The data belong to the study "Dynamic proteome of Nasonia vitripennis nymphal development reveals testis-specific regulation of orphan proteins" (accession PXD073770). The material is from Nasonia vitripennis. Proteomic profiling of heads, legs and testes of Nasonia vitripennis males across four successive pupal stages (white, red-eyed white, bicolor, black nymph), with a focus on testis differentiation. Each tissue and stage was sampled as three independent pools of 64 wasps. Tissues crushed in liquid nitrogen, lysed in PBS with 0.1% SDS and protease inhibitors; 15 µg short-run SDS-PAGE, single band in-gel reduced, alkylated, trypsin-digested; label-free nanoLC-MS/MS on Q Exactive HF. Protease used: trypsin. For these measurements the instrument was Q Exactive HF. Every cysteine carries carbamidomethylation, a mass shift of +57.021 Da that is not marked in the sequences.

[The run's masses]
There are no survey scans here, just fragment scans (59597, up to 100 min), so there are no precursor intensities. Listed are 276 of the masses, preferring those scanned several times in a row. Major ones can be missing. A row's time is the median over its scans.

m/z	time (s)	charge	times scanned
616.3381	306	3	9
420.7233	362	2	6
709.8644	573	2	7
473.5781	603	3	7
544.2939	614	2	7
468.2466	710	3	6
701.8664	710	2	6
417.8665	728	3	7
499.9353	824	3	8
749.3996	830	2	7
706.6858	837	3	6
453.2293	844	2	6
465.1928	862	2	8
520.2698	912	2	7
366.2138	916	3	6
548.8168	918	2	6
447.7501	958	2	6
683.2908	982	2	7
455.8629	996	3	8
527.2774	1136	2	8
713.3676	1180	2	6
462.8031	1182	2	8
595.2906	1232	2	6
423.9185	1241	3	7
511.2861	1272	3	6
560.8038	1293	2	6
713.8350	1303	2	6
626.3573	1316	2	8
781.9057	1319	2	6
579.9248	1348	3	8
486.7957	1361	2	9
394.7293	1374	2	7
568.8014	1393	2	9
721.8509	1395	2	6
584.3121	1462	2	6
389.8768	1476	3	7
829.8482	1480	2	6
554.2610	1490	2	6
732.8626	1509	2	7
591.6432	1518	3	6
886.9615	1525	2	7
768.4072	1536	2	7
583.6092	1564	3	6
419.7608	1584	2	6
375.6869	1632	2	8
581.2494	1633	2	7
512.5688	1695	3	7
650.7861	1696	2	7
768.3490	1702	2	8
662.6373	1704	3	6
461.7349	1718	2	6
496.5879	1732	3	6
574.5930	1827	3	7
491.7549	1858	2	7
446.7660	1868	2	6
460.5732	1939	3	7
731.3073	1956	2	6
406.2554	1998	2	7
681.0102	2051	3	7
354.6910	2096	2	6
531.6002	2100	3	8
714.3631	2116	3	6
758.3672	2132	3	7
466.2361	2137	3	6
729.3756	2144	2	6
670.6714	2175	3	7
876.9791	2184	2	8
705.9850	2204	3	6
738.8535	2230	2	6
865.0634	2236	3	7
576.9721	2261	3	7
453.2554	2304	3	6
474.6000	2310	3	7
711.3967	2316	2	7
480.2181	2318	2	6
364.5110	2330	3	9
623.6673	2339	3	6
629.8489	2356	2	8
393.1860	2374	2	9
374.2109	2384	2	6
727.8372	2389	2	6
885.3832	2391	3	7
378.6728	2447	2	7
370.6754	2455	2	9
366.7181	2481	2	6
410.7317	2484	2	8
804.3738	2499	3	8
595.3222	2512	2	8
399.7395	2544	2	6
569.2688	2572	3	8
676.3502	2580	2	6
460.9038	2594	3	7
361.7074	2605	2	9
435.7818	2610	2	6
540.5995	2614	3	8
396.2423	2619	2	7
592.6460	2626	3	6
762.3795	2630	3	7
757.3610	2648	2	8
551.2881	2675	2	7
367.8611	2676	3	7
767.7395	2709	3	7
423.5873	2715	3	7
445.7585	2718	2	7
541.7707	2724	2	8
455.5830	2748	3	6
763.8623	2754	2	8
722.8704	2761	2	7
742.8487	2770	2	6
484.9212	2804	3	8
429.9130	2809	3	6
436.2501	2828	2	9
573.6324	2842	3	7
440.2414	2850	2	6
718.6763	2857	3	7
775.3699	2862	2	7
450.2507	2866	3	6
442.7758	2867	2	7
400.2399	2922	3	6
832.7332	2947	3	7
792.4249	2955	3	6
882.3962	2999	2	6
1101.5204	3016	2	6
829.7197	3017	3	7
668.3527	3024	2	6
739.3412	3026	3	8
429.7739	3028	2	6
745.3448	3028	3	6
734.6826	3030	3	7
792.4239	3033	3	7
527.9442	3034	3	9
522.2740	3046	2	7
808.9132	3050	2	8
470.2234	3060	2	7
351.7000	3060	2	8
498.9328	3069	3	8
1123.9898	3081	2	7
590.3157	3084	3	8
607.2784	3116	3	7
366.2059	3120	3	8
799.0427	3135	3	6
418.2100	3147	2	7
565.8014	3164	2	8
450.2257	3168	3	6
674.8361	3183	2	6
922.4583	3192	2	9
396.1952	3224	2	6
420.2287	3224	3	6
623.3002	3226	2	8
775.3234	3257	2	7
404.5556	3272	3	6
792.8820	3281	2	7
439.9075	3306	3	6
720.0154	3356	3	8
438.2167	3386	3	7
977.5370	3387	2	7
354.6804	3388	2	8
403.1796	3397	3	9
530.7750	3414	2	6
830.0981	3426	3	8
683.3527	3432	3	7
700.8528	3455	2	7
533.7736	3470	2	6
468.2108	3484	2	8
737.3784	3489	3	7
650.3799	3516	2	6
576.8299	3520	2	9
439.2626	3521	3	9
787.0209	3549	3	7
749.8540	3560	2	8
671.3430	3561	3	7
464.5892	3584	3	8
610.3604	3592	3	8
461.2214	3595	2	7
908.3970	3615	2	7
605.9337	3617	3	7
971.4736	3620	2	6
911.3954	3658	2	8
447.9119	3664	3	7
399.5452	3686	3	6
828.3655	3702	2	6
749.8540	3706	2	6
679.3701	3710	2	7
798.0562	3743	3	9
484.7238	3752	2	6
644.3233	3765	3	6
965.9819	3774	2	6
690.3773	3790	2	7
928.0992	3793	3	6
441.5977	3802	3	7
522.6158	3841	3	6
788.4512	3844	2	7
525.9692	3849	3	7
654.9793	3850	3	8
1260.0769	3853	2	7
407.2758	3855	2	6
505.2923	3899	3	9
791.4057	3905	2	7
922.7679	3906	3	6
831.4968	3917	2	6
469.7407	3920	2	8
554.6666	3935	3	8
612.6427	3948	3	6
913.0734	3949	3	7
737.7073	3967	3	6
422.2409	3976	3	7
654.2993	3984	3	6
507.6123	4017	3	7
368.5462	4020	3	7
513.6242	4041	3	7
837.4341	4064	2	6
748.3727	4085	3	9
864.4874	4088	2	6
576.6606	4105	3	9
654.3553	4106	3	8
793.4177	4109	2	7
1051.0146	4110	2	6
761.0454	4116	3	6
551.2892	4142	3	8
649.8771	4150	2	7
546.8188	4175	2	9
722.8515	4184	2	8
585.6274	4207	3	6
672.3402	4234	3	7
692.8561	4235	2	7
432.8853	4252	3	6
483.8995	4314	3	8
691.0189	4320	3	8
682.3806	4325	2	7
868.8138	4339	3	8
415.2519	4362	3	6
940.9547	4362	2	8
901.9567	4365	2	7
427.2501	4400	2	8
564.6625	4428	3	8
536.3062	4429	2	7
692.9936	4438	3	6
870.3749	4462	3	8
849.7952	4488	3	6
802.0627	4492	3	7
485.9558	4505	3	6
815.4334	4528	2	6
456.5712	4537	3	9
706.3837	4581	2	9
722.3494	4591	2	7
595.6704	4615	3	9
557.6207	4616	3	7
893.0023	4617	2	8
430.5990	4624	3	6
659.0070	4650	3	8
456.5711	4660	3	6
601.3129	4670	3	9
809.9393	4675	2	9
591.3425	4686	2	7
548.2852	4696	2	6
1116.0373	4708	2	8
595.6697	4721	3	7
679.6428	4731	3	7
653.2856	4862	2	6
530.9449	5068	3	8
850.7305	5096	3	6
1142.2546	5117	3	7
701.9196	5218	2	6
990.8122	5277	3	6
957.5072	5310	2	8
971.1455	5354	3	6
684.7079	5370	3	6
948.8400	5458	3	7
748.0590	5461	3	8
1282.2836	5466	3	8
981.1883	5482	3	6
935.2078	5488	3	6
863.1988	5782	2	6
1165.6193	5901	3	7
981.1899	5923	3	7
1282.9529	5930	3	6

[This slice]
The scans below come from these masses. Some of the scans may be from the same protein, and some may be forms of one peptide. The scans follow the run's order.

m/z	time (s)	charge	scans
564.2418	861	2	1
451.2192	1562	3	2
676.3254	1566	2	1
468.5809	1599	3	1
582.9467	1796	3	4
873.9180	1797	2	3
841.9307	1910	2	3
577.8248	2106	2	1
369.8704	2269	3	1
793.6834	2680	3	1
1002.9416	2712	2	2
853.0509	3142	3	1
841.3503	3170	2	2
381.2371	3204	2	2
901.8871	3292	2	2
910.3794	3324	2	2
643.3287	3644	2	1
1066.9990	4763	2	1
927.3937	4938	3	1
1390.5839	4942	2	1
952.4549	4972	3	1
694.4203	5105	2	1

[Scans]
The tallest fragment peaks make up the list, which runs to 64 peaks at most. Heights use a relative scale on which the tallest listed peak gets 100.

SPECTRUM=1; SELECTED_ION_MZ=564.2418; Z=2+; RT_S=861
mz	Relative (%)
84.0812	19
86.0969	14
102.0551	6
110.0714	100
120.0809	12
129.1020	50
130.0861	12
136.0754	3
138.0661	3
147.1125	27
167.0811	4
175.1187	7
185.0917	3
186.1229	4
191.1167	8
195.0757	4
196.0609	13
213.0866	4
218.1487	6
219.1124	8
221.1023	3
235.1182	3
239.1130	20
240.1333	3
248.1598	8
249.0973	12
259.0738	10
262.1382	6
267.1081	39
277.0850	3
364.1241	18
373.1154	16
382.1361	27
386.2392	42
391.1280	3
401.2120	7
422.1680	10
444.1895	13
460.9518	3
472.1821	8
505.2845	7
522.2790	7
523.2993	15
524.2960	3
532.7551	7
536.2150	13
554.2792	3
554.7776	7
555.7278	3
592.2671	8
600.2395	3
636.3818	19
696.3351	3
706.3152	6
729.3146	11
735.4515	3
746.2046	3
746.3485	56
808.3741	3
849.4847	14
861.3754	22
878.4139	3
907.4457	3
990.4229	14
Assignment: HEDPLNCDK, probability 99%
From: Chitin-binding type-2 domain-containing protein (100115255, A0A7M6UDL0)
Ions assigned:
* 84.0812 = imm. K-17
* 86.0969 = imm. L/I
* 102.0551 = imm. E
* 110.0714 = imm. H
* 129.1020 = y(1)-18
* 130.0861 = y(1)-17
* 147.1125 = y(1)
* 185.0917 = internal-DP-28
* 213.0866 = internal-DP
* 239.1130 = a(2)
* 249.0973 = b(2)-18
* 262.1382 = y(2)
* 267.1081 = b(2)
* 364.1241 = b(3)-18
* 382.1361 = b(3)
* 422.1680 = y(3)
* 536.2150 = y(4)
* 555.7278 = prec-17^2+
* 592.2671 = b(5)
* 600.2395 = internal-PLNCD
* 706.3152 = b(6)
* 729.3146 = y(6)-17
* 746.3485 = y(6)
* 861.3754 = y(7)
* 990.4229 = y(8)
Probable second peptide in the scan: EM[+15.9949]NVIHPAAK, charge 2, m/z 563.29; its peaks: y(2) 218.1487, b(2) 277.0850, y(4) 386.2392, b(3) 391.1280, y(5) 523.2993, y(6) 636.3818, y(7) 735.4515

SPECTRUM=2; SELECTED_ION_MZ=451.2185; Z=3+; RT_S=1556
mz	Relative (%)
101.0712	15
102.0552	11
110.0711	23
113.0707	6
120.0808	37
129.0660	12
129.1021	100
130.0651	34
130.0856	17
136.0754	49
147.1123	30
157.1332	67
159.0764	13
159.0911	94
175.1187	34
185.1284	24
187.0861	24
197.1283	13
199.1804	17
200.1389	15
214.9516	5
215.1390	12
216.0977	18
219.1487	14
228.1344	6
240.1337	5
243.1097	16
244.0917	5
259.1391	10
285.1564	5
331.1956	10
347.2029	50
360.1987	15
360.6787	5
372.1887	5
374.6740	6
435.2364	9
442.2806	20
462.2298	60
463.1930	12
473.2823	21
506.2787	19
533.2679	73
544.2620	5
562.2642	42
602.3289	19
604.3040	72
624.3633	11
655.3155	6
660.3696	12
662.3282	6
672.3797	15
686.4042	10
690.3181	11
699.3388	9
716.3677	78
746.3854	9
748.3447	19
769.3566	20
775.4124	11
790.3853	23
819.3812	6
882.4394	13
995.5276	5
Assignment: KSSCVWAADATR, probability 99%
From: Chitin-binding type-2 domain-containing protein (100115255, A0A7M6UDL0)
Ions assigned:
* 159.0911 = imm. W
* 175.1187 = y(1)
* 259.1391 = y(2)-17
* 285.1564 = b(3)-18
* 347.2029 = y(3)
* 374.6740 = b(6)^2+
* 462.2298 = y(4)
* 463.1930 = b(4)
* 533.2679 = y(5)
* 562.2642 = b(5)
* 604.3040 = y(6)
* 748.3447 = b(6)
* 790.3853 = y(7)
* 819.3812 = b(7)
Probable second peptide in the scan: AGNILLNNEGHAK, charge 3, m/z 450.91; its peaks: b(2) 129.0660, y(1) 147.1123, b(3) 243.1097, y(6) 655.3155, y(7) 769.3566, y(8) 882.4394, y(9) 995.5276

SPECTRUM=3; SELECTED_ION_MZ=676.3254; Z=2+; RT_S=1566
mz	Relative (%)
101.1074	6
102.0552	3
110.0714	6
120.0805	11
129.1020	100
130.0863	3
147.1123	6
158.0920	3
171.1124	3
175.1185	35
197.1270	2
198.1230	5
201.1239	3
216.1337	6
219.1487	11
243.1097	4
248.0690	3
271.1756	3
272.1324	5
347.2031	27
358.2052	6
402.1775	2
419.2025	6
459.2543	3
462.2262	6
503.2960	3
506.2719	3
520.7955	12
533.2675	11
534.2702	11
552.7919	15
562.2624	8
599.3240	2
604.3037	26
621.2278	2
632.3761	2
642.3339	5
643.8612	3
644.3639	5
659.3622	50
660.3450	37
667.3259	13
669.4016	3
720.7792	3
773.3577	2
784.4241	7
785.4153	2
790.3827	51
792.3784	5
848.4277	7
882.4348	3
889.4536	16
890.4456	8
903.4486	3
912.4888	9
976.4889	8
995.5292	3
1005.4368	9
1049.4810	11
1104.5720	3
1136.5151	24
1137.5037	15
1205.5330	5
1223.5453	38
The same neutral mass as scan 2, in a different charge state and at about the same time. Shared peaks include scan 2's b(5), y(1), y(3), y(4), y(5), y(6) and y(7).
Assignment: KSSCVWAADATR, probability 99%
From: Chitin-binding type-2 domain-containing protein (100115255, A0A7M6UDL0)
Ions assigned:
* 101.1074 = a(1)
* 158.0920 = y(1)-17
* 175.1185 = y(1)
* 198.1230 = b(2)-18
* 216.1337 = b(2)
* 248.0690 = internal-SC
* 347.2031 = y(3)
* 462.2262 = y(4)
* 533.2675 = y(5)
* 534.2702 = a(5)
* 562.2624 = b(5)
* 604.3037 = y(6)
* 773.3577 = y(7)-17
* 790.3827 = y(7)
* 889.4536 = y(8)
* 1005.4368 = b(9)
* 1049.4810 = y(9)
* 1136.5151 = y(10)
* 1205.5330 = y(11)-18
* 1223.5453 = y(11)

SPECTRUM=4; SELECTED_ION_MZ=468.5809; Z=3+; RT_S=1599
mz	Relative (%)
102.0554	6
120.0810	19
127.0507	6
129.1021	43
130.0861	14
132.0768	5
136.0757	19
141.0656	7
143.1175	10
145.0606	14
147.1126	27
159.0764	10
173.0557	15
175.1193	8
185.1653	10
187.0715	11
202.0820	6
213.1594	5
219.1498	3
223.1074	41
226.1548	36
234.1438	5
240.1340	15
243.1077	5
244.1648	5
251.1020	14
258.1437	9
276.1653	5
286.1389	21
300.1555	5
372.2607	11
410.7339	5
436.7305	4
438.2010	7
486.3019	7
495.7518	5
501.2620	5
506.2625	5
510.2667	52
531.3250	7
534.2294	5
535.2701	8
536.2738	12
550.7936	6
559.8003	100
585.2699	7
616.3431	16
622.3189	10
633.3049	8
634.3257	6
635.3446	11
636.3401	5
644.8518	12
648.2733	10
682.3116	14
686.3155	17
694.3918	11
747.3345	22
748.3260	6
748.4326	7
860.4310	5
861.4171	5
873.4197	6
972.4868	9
Assignment: DGLVFRDDNPKK, probability 99%
From: Chitin-binding type-2 domain-containing protein (100115255, A0A7M6UDL0)
Ions assigned:
* 120.0810 = imm. F
* 129.1021 = y(1)-18
* 130.0861 = y(1)-17
* 145.0606 = a(2)
* 147.1126 = y(1)
* 173.0557 = b(2)
* 185.1653 = internal-LV-28
* 213.1594 = internal-LV
* 226.1548 = internal-PK
* 258.1437 = a(3)
* 286.1389 = b(3)
* 372.2607 = y(3)
* 436.7305 = y(7)^2+
* 486.3019 = y(4)
* 501.2620 = y(8)-18^2+
* 510.2667 = y(8)^2+
* 534.2294 = internal-FRDD
* 550.7936 = y(9)-18^2+
* 559.8003 = y(9)^2+
* 616.3431 = y(10)^2+
* 636.3401 = y(11)-17^2+
* 644.8518 = y(11)^2+

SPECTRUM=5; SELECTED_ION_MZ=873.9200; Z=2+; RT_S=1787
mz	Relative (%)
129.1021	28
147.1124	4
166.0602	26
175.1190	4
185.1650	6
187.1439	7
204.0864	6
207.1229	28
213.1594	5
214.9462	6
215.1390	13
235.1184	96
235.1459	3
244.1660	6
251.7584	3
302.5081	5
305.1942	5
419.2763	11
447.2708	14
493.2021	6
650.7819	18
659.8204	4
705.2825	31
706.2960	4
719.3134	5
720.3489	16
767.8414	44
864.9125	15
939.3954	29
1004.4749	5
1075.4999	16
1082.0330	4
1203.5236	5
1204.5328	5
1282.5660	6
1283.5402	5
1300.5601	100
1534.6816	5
Assignment: VLPHPTYPHPDDCAK, probability 99%
From: Chitin-binding type-2 domain-containing protein (100115255, A0A7M6UDL0)
Ions assigned:
* 129.1021 = y(1)-18
* 147.1124 = y(1)
* 185.1650 = a(2)
* 207.1229 = internal-PH-28
* 213.1594 = b(2)
* 235.1184 = internal-PH
* 419.2763 = a(4)
* 447.2708 = b(4)
* 493.2021 = y(4)
* 650.7819 = y(11)^2+
* 705.2825 = y(6)
* 719.3134 = y(12)^2+
* 767.8414 = y(13)^2+
* 864.9125 = prec-18^2+
* 939.3954 = y(8)
* 1203.5236 = y(10)
* 1204.5328 = y(10) isotope
* 1282.5660 = y(11)-18
* 1283.5402 = y(11)-17
* 1300.5601 = y(11)
* 1534.6816 = y(13)

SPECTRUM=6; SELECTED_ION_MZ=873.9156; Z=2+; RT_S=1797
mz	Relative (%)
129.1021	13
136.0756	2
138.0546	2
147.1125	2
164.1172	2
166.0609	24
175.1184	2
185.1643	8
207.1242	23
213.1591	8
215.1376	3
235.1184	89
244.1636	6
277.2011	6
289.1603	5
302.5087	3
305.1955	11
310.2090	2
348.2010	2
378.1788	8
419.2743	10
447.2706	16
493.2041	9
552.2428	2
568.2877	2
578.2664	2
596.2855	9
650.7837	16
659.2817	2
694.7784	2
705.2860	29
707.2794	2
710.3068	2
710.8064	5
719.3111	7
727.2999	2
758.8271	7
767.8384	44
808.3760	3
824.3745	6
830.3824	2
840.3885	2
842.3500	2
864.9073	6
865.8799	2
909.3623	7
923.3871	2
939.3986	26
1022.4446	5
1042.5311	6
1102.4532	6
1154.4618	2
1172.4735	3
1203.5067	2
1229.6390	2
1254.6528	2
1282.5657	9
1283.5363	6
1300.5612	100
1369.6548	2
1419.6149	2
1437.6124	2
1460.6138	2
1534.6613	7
Same precursor as scan 5 and at about the same time. Shared peaks include that scan's y(6), y(8), y(10), y(11), y(11)^2+, y(12)^2+, y(13) and y(13)^2+.
Assignment: VLPHPTYPHPDDCAK, probability 99%
From: Chitin-binding type-2 domain-containing protein (100115255, A0A7M6UDL0)
Ions assigned:
* 129.1021 = y(1)-18
* 136.0756 = imm. Y
* 147.1125 = y(1)
* 185.1643 = a(2)
* 207.1242 = internal-PH-28
* 213.1591 = b(2)
* 235.1184 = internal-PH
* 310.2090 = b(3)
* 348.2010 = internal-LPH
* 378.1788 = y(3)
* 419.2743 = a(4)
* 447.2706 = b(4)
* 493.2041 = y(4)
* 650.7837 = y(11)^2+
* 705.2860 = y(6)
* 710.3068 = y(12)-18^2+
* 710.8064 = y(12)-17^2+
* 719.3111 = y(12)^2+
* 758.8271 = y(13)-18^2+
* 767.8384 = y(13)^2+
* 824.3745 = y(14)^2+
* 842.3500 = y(7)
* 864.9073 = prec-18^2+
* 939.3986 = y(8)
* 1042.5311 = b(9)
* 1102.4532 = y(9)
* 1203.5067 = y(10)
* 1282.5657 = y(11)-18
* 1283.5363 = y(11)-17
* 1300.5612 = y(11)
* 1369.6548 = b(12)
* 1419.6149 = y(12)-18
* 1437.6124 = y(12)
* 1534.6613 = y(13)

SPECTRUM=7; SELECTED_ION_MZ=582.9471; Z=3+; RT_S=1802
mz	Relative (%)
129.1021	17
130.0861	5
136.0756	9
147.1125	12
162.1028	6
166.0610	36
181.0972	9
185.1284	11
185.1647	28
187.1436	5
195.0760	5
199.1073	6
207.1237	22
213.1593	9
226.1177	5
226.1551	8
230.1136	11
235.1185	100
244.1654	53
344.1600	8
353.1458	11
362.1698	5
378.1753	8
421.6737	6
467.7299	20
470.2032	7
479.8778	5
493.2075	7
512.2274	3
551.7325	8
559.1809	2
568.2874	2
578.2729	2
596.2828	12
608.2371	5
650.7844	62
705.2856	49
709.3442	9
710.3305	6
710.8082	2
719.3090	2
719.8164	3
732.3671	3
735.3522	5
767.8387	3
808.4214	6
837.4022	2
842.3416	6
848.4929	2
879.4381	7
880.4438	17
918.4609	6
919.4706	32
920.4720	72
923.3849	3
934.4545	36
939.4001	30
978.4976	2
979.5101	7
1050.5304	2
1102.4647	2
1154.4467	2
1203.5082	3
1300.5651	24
Same neutral mass as scan 6, at another charge and at about the same time. Shared peaks include that scan's y(7), y(8), y(9), y(10), y(11), y(11)^2+, y(12)^2+ and y(13)^2+.
Assignment: VLPHPTYPHPDDCAK, probability 99%
From: Chitin-binding type-2 domain-containing protein (100115255, A0A7M6UDL0)
Ions assigned:
* 129.1021 = y(1)-18
* 130.0861 = y(1)-17
* 136.0756 = imm. Y
* 147.1125 = y(1)
* 185.1647 = a(2)
* 213.1593 = b(2)
* 344.1600 = internal-PTY-18
* 353.1458 = y(6)^2+
* 362.1698 = internal-PTY
* 378.1753 = y(3)
* 421.6737 = y(7)^2+
* 470.2032 = y(8)^2+
* 479.8778 = y(12)^3+
* 493.2075 = y(4)
* 512.2274 = y(13)^3+
* 551.7325 = y(9)^2+
* 559.1809 = internal-PDDCA
* 596.2828 = internal-PHPTY
* 608.2371 = y(5)
* 650.7844 = y(11)^2+
* 705.2856 = y(6)
* 710.8082 = y(12)-17^2+
* 719.3090 = y(12)^2+
* 719.8164 = y(12)^2+ isotope
* 767.8387 = y(13)^2+
* 808.4214 = b(7)
* 842.3416 = y(7)
* 939.4001 = y(8)
* 1102.4647 = y(9)
* 1203.5082 = y(10)
* 1300.5651 = y(11)

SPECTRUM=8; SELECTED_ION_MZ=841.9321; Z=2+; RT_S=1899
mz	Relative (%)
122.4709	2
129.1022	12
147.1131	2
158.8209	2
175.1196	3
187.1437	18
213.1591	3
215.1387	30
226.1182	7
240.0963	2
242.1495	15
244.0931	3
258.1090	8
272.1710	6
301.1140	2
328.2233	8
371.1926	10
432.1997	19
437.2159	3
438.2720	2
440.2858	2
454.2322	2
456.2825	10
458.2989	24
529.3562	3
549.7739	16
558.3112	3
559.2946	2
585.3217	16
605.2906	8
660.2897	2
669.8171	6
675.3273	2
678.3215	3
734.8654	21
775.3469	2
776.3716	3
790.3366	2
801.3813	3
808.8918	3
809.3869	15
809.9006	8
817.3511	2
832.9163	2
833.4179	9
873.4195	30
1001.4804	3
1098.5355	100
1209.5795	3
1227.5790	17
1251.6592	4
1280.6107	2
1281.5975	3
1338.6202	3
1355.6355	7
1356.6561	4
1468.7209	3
Assignment: TLLQEPQPTKDCPR, probability 99%
From: Chitin-binding type-2 domain-containing protein (100115255, A0A7M6UDL0)
Ions assigned:
* 175.1196 = y(1)
* 187.1437 = a(2)
* 215.1387 = b(2)
* 226.1182 = internal-PQ
* 240.0963 = internal-QE-18
* 242.1495 = internal-LQ
* 258.1090 = internal-QE
* 272.1710 = y(2)
* 328.2233 = b(3)
* 371.1926 = internal-LQE
* 432.1997 = y(3)
* 437.2159 = y(7)^2+
* 438.2720 = b(4)-18
* 456.2825 = b(4)
* 549.7739 = y(9)^2+
* 585.3217 = b(5)
* 605.2906 = y(10)-18^2+
* 675.3273 = y(5)
* 678.3215 = y(11)^2+
* 734.8654 = y(12)^2+
* 776.3716 = y(6)
* 832.9163 = prec-18^2+
* 833.4179 = prec-17^2+
* 873.4195 = y(7)
* 1001.4804 = y(8)
* 1098.5355 = y(9)
* 1209.5795 = y(10)-18
* 1227.5790 = y(10)
* 1251.6592 = b(11)
* 1338.6202 = y(11)-17
* 1355.6355 = y(11)
* 1468.7209 = y(12)

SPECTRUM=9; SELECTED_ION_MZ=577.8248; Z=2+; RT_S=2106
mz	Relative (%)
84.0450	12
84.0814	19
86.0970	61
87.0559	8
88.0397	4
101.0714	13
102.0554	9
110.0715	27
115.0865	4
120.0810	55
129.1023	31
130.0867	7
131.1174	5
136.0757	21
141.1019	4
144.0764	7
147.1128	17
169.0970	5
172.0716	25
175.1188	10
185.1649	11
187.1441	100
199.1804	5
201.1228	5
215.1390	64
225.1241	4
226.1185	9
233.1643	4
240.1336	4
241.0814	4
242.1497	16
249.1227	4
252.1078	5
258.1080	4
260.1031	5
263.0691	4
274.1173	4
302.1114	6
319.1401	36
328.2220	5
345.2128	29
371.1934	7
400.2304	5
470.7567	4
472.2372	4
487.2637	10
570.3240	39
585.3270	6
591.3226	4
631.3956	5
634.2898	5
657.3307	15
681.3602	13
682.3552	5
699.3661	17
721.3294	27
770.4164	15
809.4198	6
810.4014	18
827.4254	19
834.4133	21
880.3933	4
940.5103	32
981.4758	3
Relative to scan 8, the neutral mass is about 528.21 Da lighter. Shared peaks include that scan's b(2), b(3) and b(5). Shifted by that mass: that scan's y(5) to 147.1128 (y(1) here), y(7) to 345.2128 (y(3) here), y(9) to 570.3240 (y(5) here), y(10) to 699.3661 (y(6) here), y(11) to 827.4254 (y(7) here).
Assignment: TLLQEPQPTK, probability 99%
From: Chitin-binding type-2 domain-containing protein (100115255, A0A7M6UDL0)
Ions assigned:
* 84.0450 = imm. E-18
* 84.0814 = imm. K-17
* 86.0970 = imm. L/I
* 101.0714 = imm. Q
* 102.0554 = imm. E
* 129.1023 = y(1)-18
* 130.0867 = y(1)-17
* 147.1128 = y(1)
* 187.1441 = a(2)
* 215.1390 = b(2)
* 226.1185 = internal-PQ
* 242.1497 = internal-LQ
* 258.1080 = internal-QE
* 328.2220 = b(3)
* 345.2128 = y(3)
* 371.1934 = internal-LQE
* 470.7567 = y(8)^2+
* 570.3240 = y(5)
* 585.3270 = b(5)
* 681.3602 = y(6)-18
* 699.3661 = y(6)
* 809.4198 = y(7)-18
* 810.4014 = y(7)-17
* 827.4254 = y(7)
* 940.5103 = y(8)
Probable second peptide in the scan: NGFLSM[+15.9949]SPQR, charge 2, m/z 576.78; its peaks: b(2) 172.0716, y(1) 175.1188, b(3) 319.1401, y(3) 400.2304, y(4) 487.2637, y(6) 721.3294, y(7) 834.4133, y(8) 981.4758

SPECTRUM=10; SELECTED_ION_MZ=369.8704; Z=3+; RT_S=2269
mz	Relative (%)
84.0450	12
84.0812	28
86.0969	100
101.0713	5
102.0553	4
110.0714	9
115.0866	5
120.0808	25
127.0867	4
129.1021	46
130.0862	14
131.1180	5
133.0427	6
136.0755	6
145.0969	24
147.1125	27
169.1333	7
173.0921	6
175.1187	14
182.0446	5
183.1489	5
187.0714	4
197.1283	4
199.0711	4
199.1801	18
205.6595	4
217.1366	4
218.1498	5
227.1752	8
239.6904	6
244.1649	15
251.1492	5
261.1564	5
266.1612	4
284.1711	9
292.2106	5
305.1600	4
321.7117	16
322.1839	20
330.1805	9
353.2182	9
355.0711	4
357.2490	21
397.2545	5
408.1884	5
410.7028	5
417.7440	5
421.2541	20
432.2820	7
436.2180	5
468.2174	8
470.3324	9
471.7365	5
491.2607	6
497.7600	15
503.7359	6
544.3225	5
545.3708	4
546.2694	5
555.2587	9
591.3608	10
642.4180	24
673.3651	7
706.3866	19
Assignment: LCKDGLVFR, probability 99%
From: Chitin-binding type-2 domain-containing protein (100115255, A0A7M6UDL0)
Ions assigned:
* 84.0812 = imm. K-17
* 86.0969 = imm. L/I
* 120.0808 = imm. F
* 133.0427 = imm. C(cam)
* 175.1187 = y(1)
* 305.1600 = y(2)-17
* 322.1839 = y(2)
* 417.7440 = y(7)^2+
* 421.2541 = y(3)
* 497.7600 = y(8)^2+
* 591.3608 = y(5)
* 706.3866 = y(6)

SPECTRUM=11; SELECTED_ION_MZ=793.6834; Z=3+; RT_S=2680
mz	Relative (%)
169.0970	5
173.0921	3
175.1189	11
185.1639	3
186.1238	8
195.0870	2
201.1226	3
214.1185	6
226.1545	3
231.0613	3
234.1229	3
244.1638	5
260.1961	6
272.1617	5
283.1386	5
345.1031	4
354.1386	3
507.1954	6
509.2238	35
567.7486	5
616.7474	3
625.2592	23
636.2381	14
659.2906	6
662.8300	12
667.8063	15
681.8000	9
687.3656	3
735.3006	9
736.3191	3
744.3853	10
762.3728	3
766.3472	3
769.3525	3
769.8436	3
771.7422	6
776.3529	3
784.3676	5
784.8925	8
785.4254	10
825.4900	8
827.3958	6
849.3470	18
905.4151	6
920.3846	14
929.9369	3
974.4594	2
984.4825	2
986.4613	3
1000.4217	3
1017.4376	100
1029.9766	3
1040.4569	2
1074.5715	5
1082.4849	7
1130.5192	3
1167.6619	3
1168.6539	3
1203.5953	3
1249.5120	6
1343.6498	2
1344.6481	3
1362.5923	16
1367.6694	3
Assignment: DDNPKKEFCDIPANVECGDR, probability 99%
From: Chitin-binding type-2 domain-containing protein (100115255, A0A7M6UDL0)
Ions assigned:
* 169.0970 = internal-PA
* 175.1189 = y(1)
* 186.1238 = internal-NV-28
* 214.1185 = internal-NV
* 226.1545 = internal-PK
* 231.0613 = b(2)
* 283.1386 = internal-PAN
* 345.1031 = b(3)
* 507.1954 = y(4)
* 509.2238 = y(9)^2+
* 567.7486 = b(9)^2+
* 616.7474 = b(10)-17^2+
* 625.2592 = b(10)^2+
* 636.2381 = y(5)
* 681.8000 = b(11)^2+
* 735.3006 = y(6)
* 827.3958 = b(7)
* 849.3470 = y(7)
* 920.3846 = y(8)
* 974.4594 = b(8)
* 1000.4217 = y(9)-17
* 1017.4376 = y(9)
* 1130.5192 = y(10)
* 1249.5120 = b(10)
* 1362.5923 = b(11)

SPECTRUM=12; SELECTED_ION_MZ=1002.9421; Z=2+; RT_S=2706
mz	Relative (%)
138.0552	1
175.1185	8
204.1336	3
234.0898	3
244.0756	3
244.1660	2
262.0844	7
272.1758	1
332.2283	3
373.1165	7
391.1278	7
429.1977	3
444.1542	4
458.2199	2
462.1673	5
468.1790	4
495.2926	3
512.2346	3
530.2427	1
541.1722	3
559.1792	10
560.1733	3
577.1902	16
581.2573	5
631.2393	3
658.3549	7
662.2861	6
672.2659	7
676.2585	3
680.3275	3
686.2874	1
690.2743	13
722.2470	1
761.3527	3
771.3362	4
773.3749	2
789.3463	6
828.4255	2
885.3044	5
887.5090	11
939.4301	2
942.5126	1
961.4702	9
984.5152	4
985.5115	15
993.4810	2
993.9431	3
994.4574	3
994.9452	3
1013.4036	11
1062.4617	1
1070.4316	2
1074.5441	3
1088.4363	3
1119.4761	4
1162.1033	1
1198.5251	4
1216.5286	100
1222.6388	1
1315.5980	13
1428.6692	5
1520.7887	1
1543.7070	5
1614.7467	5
Assignment: CTEADLVPGCEDYYKGK, probability 99%
From: Chitin-binding type-2 domain-containing protein (100115255, A0A7M6UDL0)
Ions assigned:
* 204.1336 = y(2)
* 234.0898 = a(2)
* 244.0756 = b(2)-18
* 262.0844 = b(2)
* 332.2283 = y(3)
* 373.1165 = b(3)-18
* 391.1278 = b(3)
* 429.1977 = internal-EADL
* 444.1542 = b(4)-18
* 462.1673 = b(4)
* 495.2926 = y(4)
* 559.1792 = b(5)-18
* 577.1902 = b(5)
* 658.3549 = y(5)
* 672.2659 = b(6)-18
* 690.2743 = b(6)
* 722.2470 = internal-PGCEDY
* 761.3527 = a(7)
* 771.3362 = b(7)-18
* 773.3749 = y(6)
* 789.3463 = b(7)
* 1062.4617 = y(8)
* 1119.4761 = y(9)
* 1198.5251 = y(10)-18
* 1216.5286 = y(10)
* 1315.5980 = y(11)
* 1428.6692 = y(12)
* 1543.7070 = y(13)
* 1614.7467 = y(14)

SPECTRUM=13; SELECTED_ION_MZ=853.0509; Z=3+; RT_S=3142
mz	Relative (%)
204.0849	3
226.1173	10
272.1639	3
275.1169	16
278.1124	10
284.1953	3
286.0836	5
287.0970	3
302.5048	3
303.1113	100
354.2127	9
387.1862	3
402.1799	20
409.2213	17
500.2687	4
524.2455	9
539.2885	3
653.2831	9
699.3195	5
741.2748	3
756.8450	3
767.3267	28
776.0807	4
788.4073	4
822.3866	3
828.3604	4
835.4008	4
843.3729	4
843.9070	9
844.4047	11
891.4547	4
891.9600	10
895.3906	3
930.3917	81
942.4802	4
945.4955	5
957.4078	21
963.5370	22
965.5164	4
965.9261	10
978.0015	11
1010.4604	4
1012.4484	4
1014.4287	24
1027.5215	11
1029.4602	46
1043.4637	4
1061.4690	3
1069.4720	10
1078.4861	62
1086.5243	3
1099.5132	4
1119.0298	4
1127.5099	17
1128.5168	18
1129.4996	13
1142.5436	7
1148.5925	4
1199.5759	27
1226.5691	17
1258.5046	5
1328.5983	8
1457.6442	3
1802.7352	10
Assignment: NGMVPQKGQCEEGLVYNEDSFR, probability 99%
From: Chitin-binding type-2 domain-containing protein (100115255, A0A7M6UDL0)
Ions assigned:
* 226.1173 = internal-PQ
* 275.1169 = a(3)
* 278.1124 = internal-YN
* 286.0836 = b(3)-17
* 303.1113 = b(3)
* 354.2127 = internal-PQK
* 402.1799 = b(4)
* 409.2213 = y(3)
* 524.2455 = y(4)
* 539.2885 = internal-PQKGQ
* 653.2831 = y(5)
* 699.3195 = internal-PQKGQC
* 767.3267 = y(6)
* 930.3917 = y(7)
* 957.4078 = y(16)-17^2+
* 965.9261 = y(16)^2+
* 1012.4484 = y(8)-17
* 1029.4602 = y(8)
* 1069.4720 = y(18)-18^2+
* 1078.4861 = y(18)^2+
* 1119.0298 = y(19)-18^2+
* 1142.5436 = y(9)
* 1199.5759 = y(10)
* 1328.5983 = y(11)
* 1457.6442 = y(12)
* 1802.7352 = y(15)

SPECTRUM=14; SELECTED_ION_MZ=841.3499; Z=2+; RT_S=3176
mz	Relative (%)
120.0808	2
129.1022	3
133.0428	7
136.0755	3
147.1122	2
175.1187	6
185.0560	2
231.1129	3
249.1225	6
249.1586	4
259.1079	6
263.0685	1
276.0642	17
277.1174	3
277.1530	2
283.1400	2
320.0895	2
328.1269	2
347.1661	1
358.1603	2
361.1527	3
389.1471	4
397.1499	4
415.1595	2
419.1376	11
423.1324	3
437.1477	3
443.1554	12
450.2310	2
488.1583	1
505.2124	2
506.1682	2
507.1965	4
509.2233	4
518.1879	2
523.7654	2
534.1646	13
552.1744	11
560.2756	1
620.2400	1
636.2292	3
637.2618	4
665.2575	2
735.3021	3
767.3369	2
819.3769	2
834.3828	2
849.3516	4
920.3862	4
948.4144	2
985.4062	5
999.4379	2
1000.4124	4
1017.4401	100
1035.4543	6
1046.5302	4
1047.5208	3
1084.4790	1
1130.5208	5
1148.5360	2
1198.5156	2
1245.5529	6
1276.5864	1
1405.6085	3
Relative to scan 11, the neutral mass is about 697.34 Da lighter. Shared peaks include that scan's y(1), y(4), y(6), y(7), y(8), y(9), y(9)^2+ and y(10). Shifted by that mass: that scan's b(8) to 277.1174 (b(2) here), b(10) to 552.1744 (b(4) here), b(11) to 665.2575 (b(5) here).
Assignment: EFCDIPANVECGDR, probability 99%
From: Chitin-binding type-2 domain-containing protein (100115255, A0A7M6UDL0)
Ions assigned:
* 120.0808 = imm. F
* 133.0428 = imm. C(cam)
* 175.1187 = y(1)
* 249.1225 = a(2)
* 259.1079 = b(2)-18
* 276.0642 = internal-CD
* 277.1174 = b(2)
* 283.1400 = internal-PAN
* 347.1661 = y(3)
* 389.1471 = internal-CDI
* 419.1376 = b(3)-18
* 423.1324 = internal-FCD
* 437.1477 = b(3)
* 507.1965 = y(4)
* 509.2233 = y(9)^2+
* 534.1646 = b(4)-18
* 552.1744 = b(4)
* 637.2618 = a(5)
* 665.2575 = b(5)
* 735.3021 = y(6)
* 849.3516 = y(7)
* 920.3862 = y(8)
* 1000.4124 = y(9)-17
* 1017.4401 = y(9)
* 1130.5208 = y(10)
* 1245.5529 = y(11)
Probable second peptide in the scan: DM[+15.9949]GYNVSMMADSTSR, charge 2, m/z 840.84; its peaks: b(2) 263.0685, b(3) 320.0895, y(4) 450.2310, y(7) 767.3369, y(9) 985.4062, y(10) 1084.4790, y(11) 1198.5156

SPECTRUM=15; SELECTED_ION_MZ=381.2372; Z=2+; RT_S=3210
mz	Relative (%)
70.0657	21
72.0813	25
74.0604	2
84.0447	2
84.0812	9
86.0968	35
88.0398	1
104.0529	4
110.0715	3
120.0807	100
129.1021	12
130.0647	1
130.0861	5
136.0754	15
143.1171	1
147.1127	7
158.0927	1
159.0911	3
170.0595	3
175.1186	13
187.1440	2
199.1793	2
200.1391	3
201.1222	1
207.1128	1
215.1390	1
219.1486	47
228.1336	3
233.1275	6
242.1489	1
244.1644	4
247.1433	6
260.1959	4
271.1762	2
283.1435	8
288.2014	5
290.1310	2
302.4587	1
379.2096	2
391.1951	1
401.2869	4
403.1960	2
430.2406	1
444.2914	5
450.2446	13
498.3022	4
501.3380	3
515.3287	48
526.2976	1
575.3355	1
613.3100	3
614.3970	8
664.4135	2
Assignment: FIGVGIR, probability 90%
From: Structural maintenance of chromosomes protein (100117835, A0A7M6UNJ2)
Ions assigned:
* 72.0813 = imm. V
* 86.0968 = imm. L/I
* 120.0807 = imm. F
* 158.0927 = y(1)-17
* 175.1186 = y(1)
* 271.1762 = y(2)-17
* 288.2014 = y(2)
* 444.2914 = y(4)
* 614.3970 = y(6)

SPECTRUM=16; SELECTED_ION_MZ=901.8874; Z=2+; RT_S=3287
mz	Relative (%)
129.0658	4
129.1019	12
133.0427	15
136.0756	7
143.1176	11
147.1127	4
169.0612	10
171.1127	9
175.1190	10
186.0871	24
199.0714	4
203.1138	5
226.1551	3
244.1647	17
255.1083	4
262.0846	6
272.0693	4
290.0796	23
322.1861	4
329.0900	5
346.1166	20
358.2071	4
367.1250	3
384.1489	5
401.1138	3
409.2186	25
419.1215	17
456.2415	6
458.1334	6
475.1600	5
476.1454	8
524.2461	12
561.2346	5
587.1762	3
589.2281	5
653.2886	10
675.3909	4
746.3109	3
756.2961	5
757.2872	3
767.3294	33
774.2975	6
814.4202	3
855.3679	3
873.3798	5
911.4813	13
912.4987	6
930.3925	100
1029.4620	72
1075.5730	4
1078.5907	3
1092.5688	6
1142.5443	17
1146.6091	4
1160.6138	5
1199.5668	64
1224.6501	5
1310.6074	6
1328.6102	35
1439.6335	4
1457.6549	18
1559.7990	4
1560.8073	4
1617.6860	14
Against scan 13, this peptide measures about 754.37 Da lighter. The peaks in common include scan 13's y(5), y(6), y(7), y(8), y(9), y(10), y(11) and y(12).
Assignment: GQCEEGLVYNEDSFR, probability 99%
From: Chitin-binding type-2 domain-containing protein (100115255, A0A7M6UDL0)
Ions assigned:
* 133.0427 = imm. C(cam)
* 136.0756 = imm. Y
* 143.1176 = internal-GL-28
* 169.0612 = b(2)-17
* 171.1127 = internal-GL
* 175.1190 = y(1)
* 186.0871 = b(2)
* 262.0846 = internal-CE-28
* 272.0693 = internal-CE-18
* 290.0796 = internal-CE
* 322.1861 = y(2)
* 329.0900 = b(3)-17
* 346.1166 = b(3)
* 401.1138 = internal-CEE-18
* 409.2186 = y(3)
* 419.1215 = internal-CEE
* 458.1334 = b(4)-17
* 475.1600 = b(4)
* 476.1454 = internal-CEEG
* 524.2461 = y(4)
* 587.1762 = b(5)-17
* 653.2886 = y(5)
* 756.2961 = b(7)-18
* 757.2872 = b(7)-17
* 767.3294 = y(6)
* 855.3679 = b(8)-18
* 873.3798 = b(8)
* 930.3925 = y(7)
* 1029.4620 = y(8)
* 1142.5443 = y(9)
* 1199.5668 = y(10)
* 1310.6074 = y(11)-18
* 1328.6102 = y(11)
* 1439.6335 = y(12)-18
* 1457.6549 = y(12)
* 1617.6860 = y(13)

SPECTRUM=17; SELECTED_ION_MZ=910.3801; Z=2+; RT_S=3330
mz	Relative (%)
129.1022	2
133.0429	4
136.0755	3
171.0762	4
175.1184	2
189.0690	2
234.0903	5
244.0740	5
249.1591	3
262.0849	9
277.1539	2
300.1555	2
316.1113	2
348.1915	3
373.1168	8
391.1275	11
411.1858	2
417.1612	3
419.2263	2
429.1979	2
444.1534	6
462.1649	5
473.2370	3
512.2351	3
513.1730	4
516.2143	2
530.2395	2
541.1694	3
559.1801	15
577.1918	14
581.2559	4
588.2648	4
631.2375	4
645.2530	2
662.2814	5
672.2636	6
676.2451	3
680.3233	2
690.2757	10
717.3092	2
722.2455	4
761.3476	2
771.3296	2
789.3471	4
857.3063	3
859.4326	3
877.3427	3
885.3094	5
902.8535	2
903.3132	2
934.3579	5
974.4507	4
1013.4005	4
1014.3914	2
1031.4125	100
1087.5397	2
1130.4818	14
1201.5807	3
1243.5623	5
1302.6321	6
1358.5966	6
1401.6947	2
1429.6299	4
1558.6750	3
Against scan 12, the neutral mass is about 185.12 Da lighter. Recurring here: scan 12's b(2), b(3), b(4), b(5), b(6) and b(7). Shifted by that mass: scan 12's y(5) to 473.2370 (y(3) here), y(6) to 588.2648 (y(4) here), y(8) to 877.3427 (y(6) here), y(9) to 934.3579 (y(7) here), y(10) to 1031.4125 (y(8) here).
Assignment: CTEADLVPGCEDYYK, probability 99%
From: Chitin-binding type-2 domain-containing protein (100115255, A0A7M6UDL0)
Ions assigned:
* 129.1022 = y(1)-18
* 133.0429 = a(1)
* 136.0755 = imm. Y
* 234.0903 = a(2)
* 244.0740 = b(2)-18
* 262.0849 = b(2)
* 300.1555 = internal-ADL
* 316.1113 = internal-EAD
* 373.1168 = b(3)-18
* 391.1275 = b(3)
* 417.1612 = internal-TEAD
* 429.1979 = internal-EADL
* 444.1534 = b(4)-18
* 462.1649 = b(4)
* 473.2370 = y(3)
* 516.2143 = y(8)^2+
* 559.1801 = b(5)-18
* 577.1918 = b(5)
* 588.2648 = y(4)
* 662.2814 = a(6)
* 672.2636 = b(6)-18
* 690.2757 = b(6)
* 717.3092 = y(5)
* 722.2455 = internal-PGCEDY
* 761.3476 = a(7)
* 771.3296 = b(7)-18
* 789.3471 = b(7)
* 877.3427 = y(6)
* 934.3579 = y(7)
* 1013.4005 = y(8)-18
* 1014.3914 = y(8)-17
* 1031.4125 = y(8)
* 1130.4818 = y(9)
* 1243.5623 = y(10)
* 1358.5966 = y(11)
* 1429.6299 = y(12)
* 1558.6750 = y(13)

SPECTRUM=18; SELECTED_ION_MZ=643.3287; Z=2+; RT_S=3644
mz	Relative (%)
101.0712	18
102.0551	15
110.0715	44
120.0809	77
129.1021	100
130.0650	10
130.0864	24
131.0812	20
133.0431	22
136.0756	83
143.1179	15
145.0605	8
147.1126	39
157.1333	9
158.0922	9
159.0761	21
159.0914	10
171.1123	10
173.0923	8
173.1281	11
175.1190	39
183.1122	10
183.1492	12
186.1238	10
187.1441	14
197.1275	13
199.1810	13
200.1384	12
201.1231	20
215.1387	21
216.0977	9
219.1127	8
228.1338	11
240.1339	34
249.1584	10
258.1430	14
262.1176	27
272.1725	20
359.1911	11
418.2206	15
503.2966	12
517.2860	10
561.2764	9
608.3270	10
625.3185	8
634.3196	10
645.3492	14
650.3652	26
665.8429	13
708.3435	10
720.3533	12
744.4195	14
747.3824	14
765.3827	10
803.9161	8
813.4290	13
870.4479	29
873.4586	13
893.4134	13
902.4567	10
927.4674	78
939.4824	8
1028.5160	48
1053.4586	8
Assignment: GSLTGGYFNTLR, probability 99%
From: Structural maintenance of chromosomes protein (100117835, A0A7M6UNJ2)
Ions assigned:
* 120.0809 = imm. F
* 136.0756 = imm. Y
* 145.0605 = b(2)
* 158.0922 = y(1)-17
* 175.1190 = y(1)
* 216.0977 = internal-TGG
* 240.1339 = b(3)-18
* 258.1430 = b(3)
* 359.1911 = b(4)
* 503.2966 = y(4)
* 634.3196 = prec-18^2+
* 650.3652 = y(5)
* 813.4290 = y(6)
* 870.4479 = y(7)
* 927.4674 = y(8)
* 1028.5160 = y(9)

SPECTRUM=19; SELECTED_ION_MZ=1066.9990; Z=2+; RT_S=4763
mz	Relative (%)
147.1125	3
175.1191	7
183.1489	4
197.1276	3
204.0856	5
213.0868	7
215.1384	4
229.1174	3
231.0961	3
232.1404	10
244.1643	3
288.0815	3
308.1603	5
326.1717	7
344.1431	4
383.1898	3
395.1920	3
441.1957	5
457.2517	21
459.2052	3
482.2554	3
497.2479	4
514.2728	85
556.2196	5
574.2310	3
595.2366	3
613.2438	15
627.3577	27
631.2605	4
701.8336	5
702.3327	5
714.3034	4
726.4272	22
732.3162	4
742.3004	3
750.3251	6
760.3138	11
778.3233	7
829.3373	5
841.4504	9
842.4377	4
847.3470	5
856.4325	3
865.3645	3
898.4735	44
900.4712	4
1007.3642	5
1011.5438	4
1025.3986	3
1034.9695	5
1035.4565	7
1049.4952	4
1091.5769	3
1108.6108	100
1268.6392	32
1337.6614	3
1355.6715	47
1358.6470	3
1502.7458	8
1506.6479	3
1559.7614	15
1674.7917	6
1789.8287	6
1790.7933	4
Assignment: ETLDDGFSCPIGDVIGPQGR, probability 99%
From: Chitin-binding type-2 domain-containing protein (100115255, A0A7M6UDL0)
Ions assigned:
* 175.1191 = y(1)
* 197.1276 = internal-TL-18
* 213.0868 = b(2)-18
* 215.1384 = internal-TL
* 229.1174 = internal-LD
* 231.0961 = b(2)
* 232.1404 = y(2)
* 288.0815 = internal-DDG
* 326.1717 = b(3)-18
* 344.1431 = internal-LDD
* 383.1898 = internal-PIGD
* 441.1957 = b(4)-18
* 457.2517 = y(4)
* 459.2052 = b(4)
* 497.2479 = y(5)-17
* 514.2728 = y(5)
* 556.2196 = b(5)-18
* 574.2310 = b(5)
* 613.2438 = b(6)-18
* 627.3577 = y(6)
* 631.2605 = b(6)
* 726.4272 = y(7)
* 750.3251 = a(7)
* 760.3138 = b(7)-18
* 778.3233 = b(7)
* 841.4504 = y(8)
* 847.3470 = b(8)-18
* 865.3645 = b(8)
* 898.4735 = y(9)
* 1007.3642 = b(9)-18
* 1011.5438 = y(10)
* 1025.3986 = b(9)
* 1091.5769 = y(11)-17
* 1108.6108 = y(11)
* 1268.6392 = y(12)
* 1337.6614 = y(13)-18
* 1355.6715 = y(13)
* 1502.7458 = y(14)
* 1506.6479 = b(14)
* 1559.7614 = y(15)
* 1674.7917 = y(16)
* 1789.8287 = y(17)

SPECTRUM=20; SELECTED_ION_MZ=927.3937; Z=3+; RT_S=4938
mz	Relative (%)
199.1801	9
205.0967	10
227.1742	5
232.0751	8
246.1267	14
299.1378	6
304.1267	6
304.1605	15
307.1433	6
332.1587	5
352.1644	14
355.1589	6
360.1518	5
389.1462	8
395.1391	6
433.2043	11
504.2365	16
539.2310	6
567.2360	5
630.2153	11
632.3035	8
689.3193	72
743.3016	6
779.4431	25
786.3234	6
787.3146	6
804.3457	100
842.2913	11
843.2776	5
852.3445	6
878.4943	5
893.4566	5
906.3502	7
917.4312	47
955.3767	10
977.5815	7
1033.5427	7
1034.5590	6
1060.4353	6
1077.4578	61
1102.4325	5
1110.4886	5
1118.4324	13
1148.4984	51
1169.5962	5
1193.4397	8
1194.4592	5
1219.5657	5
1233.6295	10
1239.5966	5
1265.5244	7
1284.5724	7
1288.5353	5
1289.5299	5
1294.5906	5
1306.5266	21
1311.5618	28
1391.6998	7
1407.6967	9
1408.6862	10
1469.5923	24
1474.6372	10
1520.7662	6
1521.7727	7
Assignment: GFFPDPEQCDLYYACIDGQAEER, probability 99%
From: Chitin-binding type-2 domain-containing protein (100115255, A0A7M6UDL0)
Ions assigned:
* 205.0967 = b(2)
* 232.0751 = internal-AC
* 304.1605 = y(2)
* 352.1644 = b(3)
* 355.1589 = internal-PEQ
* 360.1518 = internal-FPD
* 389.1462 = internal-CDL
* 395.1391 = internal-YAC
* 433.2043 = y(3)
* 504.2365 = y(4)
* 539.2310 = y(9)^2+
* 567.2360 = internal-PDPEQ
* 630.2153 = internal-PEQCD
* 632.3035 = y(5)
* 689.3193 = y(6)
* 743.3016 = internal-PEQCDL
* 787.3146 = y(7)-17
* 804.3457 = y(7)
* 917.4312 = y(8)
* 1060.4353 = y(17)^2+
* 1077.4578 = y(9)
* 1148.4984 = y(10)
* 1193.4397 = b(10)
* 1288.5353 = y(21)^2+
* 1306.5266 = b(11)
* 1311.5618 = y(11)
* 1469.5923 = b(12)
* 1474.6372 = y(12)

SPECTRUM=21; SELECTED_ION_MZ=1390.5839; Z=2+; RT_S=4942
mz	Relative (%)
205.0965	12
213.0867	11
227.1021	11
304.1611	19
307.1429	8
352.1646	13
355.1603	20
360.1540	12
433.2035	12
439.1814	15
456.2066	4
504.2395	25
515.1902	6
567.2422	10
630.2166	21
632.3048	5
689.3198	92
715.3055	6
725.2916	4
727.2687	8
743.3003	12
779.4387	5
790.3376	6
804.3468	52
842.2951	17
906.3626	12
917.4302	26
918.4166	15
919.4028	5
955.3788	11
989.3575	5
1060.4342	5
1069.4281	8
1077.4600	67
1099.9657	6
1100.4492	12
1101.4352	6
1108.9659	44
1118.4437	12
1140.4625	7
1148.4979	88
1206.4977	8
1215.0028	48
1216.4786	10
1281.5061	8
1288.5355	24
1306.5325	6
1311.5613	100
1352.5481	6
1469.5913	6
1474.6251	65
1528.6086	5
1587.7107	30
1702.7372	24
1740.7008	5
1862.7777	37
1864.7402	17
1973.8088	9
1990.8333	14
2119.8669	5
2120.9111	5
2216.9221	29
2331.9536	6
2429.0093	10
Same neutral mass as scan 20, at another charge and at about the same time. Recurring here: that scan's y(7), y(8), y(9), y(10), y(11), y(12), y(17)^2+ and y(21)^2+.
Assignment: GFFPDPEQCDLYYACIDGQAEER, probability 99%
From: Chitin-binding type-2 domain-containing protein (100115255, A0A7M6UDL0)
Ions assigned:
* 205.0965 = b(2)
* 213.0867 = internal-PD
* 227.1021 = internal-PE
* 304.1611 = y(2)
* 352.1646 = b(3)
* 355.1603 = internal-PEQ
* 360.1540 = internal-FPD
* 433.2035 = y(3)
* 439.1814 = internal-PDPE
* 504.2395 = y(4)
* 515.1902 = internal-PEQC
* 567.2422 = internal-PDPEQ
* 630.2166 = internal-PEQCD
* 632.3048 = y(5)
* 689.3198 = y(6)
* 727.2687 = internal-PDPEQC
* 743.3003 = internal-PEQCDL
* 790.3376 = b(7)
* 804.3468 = y(7)
* 917.4302 = y(8)
* 1060.4342 = y(17)^2+
* 1077.4600 = y(9)
* 1099.9657 = y(18)-18^2+
* 1100.4492 = y(18)-17^2+
* 1108.9659 = y(18)^2+
* 1148.4979 = y(10)
* 1206.4977 = y(20)-17^2+
* 1215.0028 = y(20)^2+
* 1288.5355 = y(21)^2+
* 1306.5325 = b(11)
* 1311.5613 = y(11)
* 1469.5913 = b(12)
* 1474.6251 = y(12)
* 1587.7107 = y(13)
* 1702.7372 = y(14)
* 1862.7777 = y(15)
* 1973.8088 = y(16)-17
* 1990.8333 = y(16)
* 2119.8669 = y(17)
* 2216.9221 = y(18)
* 2331.9536 = y(19)
* 2429.0093 = y(20)

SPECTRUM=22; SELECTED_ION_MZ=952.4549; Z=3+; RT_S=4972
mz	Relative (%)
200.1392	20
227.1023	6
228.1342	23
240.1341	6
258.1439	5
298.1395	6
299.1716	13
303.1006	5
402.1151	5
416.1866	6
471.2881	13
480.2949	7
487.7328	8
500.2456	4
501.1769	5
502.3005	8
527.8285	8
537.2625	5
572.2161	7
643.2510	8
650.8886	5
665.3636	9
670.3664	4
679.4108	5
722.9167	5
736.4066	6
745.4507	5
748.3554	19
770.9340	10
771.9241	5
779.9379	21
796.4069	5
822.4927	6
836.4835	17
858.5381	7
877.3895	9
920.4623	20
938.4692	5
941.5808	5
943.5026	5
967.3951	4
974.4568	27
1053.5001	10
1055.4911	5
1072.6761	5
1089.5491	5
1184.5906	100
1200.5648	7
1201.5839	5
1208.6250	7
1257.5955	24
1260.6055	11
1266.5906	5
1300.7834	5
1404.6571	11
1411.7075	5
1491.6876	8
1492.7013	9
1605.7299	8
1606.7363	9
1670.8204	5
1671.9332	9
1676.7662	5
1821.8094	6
Assignment: ICDPHLTAFEPEALGNLVEGMEFHK picked at isotope +1, probability 85%; or something unlisted, probability 15%
From: calcium/calmodulin-dependent protein kinase (A0A7M7H7U1)
Ions assigned:
* 748.3554 = y(6)
* 877.3895 = y(7)
* 1055.4911 = b(9)
* 1089.5491 = y(9)
* 1260.6055 = y(11)
* 1670.8204 = y(15)

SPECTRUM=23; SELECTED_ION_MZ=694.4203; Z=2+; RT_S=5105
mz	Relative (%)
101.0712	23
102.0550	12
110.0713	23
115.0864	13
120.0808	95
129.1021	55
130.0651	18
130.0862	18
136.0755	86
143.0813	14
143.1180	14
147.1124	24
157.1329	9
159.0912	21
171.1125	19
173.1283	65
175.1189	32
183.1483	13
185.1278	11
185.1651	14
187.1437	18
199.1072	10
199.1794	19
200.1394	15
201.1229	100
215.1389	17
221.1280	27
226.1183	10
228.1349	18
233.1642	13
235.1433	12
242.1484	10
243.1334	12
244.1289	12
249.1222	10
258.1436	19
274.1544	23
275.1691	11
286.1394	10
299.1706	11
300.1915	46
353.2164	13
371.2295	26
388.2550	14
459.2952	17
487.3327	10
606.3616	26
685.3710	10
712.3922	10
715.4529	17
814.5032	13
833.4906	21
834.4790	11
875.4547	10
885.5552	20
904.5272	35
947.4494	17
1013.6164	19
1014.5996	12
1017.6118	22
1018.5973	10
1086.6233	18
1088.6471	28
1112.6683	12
Assignment: SLVALANIFAIQK, probability 99%
From: Structural maintenance of chromosomes protein (100117835, A0A7M6UNJ2)
Ions assigned:
* 101.0712 = imm. Q
* 120.0808 = imm. F
* 129.1021 = y(1)-18
* 130.0862 = y(1)-17
* 143.1180 = internal-VA-28
* 147.1124 = y(1)
* 157.1329 = internal-AL-28
* 171.1125 = internal-VA
* 173.1283 = a(2)
* 185.1278 = internal-AL
* 200.1394 = internal-NI-28
* 201.1229 = b(2)
* 228.1349 = internal-NI
* 242.1484 = internal-IQ
* 258.1436 = y(2)-17
* 275.1691 = y(2)
* 299.1706 = internal-LAN
* 300.1915 = b(3)
* 353.2164 = b(4)-18
* 371.2295 = b(4)
* 388.2550 = y(3)
* 459.2952 = y(4)
* 606.3616 = y(5)
* 833.4906 = y(7)
* 904.5272 = y(8)
* 1017.6118 = y(9)
* 1088.6471 = y(10)

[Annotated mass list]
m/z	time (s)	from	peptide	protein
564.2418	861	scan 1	HEDPLNCDK	Chitin-binding type-2 domain-containing protein (A0A7M6UDL0)
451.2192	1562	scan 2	KSSCVWAADATR	Chitin-binding type-2 domain-containing protein (A0A7M6UDL0)
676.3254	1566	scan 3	KSSCVWAADATR	Chitin-binding type-2 domain-containing protein (A0A7M6UDL0)
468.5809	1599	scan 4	DGLVFRDDNPKK	Chitin-binding type-2 domain-containing protein (A0A7M6UDL0)
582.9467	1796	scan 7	VLPHPTYPHPDDCAK	Chitin-binding type-2 domain-containing protein (A0A7M6UDL0)
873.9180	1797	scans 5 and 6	VLPHPTYPHPDDCAK	Chitin-binding type-2 domain-containing protein (A0A7M6UDL0)
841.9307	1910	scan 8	TLLQEPQPTKDCPR	Chitin-binding type-2 domain-containing protein (A0A7M6UDL0)
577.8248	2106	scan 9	TLLQEPQPTK	Chitin-binding type-2 domain-containing protein (A0A7M6UDL0)
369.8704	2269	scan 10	LCKDGLVFR	Chitin-binding type-2 domain-containing protein (A0A7M6UDL0)
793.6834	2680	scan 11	DDNPKKEFCDIPANVECGDR	Chitin-binding type-2 domain-containing protein (A0A7M6UDL0)
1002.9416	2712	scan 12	CTEADLVPGCEDYYKGK	Chitin-binding type-2 domain-containing protein (A0A7M6UDL0)
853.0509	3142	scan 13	NGMVPQKGQCEEGLVYNEDSFR	Chitin-binding type-2 domain-containing protein (A0A7M6UDL0)
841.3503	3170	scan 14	EFCDIPANVECGDR	Chitin-binding type-2 domain-containing protein (A0A7M6UDL0)
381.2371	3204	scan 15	FIGVGIR	Structural maintenance of chromosomes protein (A0A7M6UNJ2)
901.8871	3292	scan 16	GQCEEGLVYNEDSFR	Chitin-binding type-2 domain-containing protein (A0A7M6UDL0)
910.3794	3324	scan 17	CTEADLVPGCEDYYK	Chitin-binding type-2 domain-containing protein (A0A7M6UDL0)
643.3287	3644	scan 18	GSLTGGYFNTLR	Structural maintenance of chromosomes protein (A0A7M6UNJ2)
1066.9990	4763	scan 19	ETLDDGFSCPIGDVIGPQGR	Chitin-binding type-2 domain-containing protein (A0A7M6UDL0)
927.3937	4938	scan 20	GFFPDPEQCDLYYACIDGQAEER	Chitin-binding type-2 domain-containing protein (A0A7M6UDL0)
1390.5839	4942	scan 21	GFFPDPEQCDLYYACIDGQAEER	Chitin-binding type-2 domain-containing protein (A0A7M6UDL0)
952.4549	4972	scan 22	ICDPHLTAFEPEALGNLVEGMEFHK picked at isotope +1	calcium/calmodulin-dependent protein kinase (A0A7M7H7U1)
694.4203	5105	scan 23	SLVALANIFAIQK	Structural maintenance of chromosomes protein (A0A7M6UNJ2)

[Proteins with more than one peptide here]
- Scans 1, 2, 3, 4, 5, 6, 7, 8, 9, 10, 11, 12, 13, 14, 16, 17, 19, 20 and 21: 15 peptides of Chitin-binding type-2 domain-containing protein (100115255, A0A7M6UDL0). These scans cover residues 36-101, 108-116, 140-151, 159-193 and 199-237 of its 239 residues.
- Scans 15, 18 and 23: 3 peptides of Structural maintenance of chromosomes protein (100117835, A0A7M6UNJ2). These scans cover residues 662-673, 1079-1085 and 1107-1119 of its 1203 residues.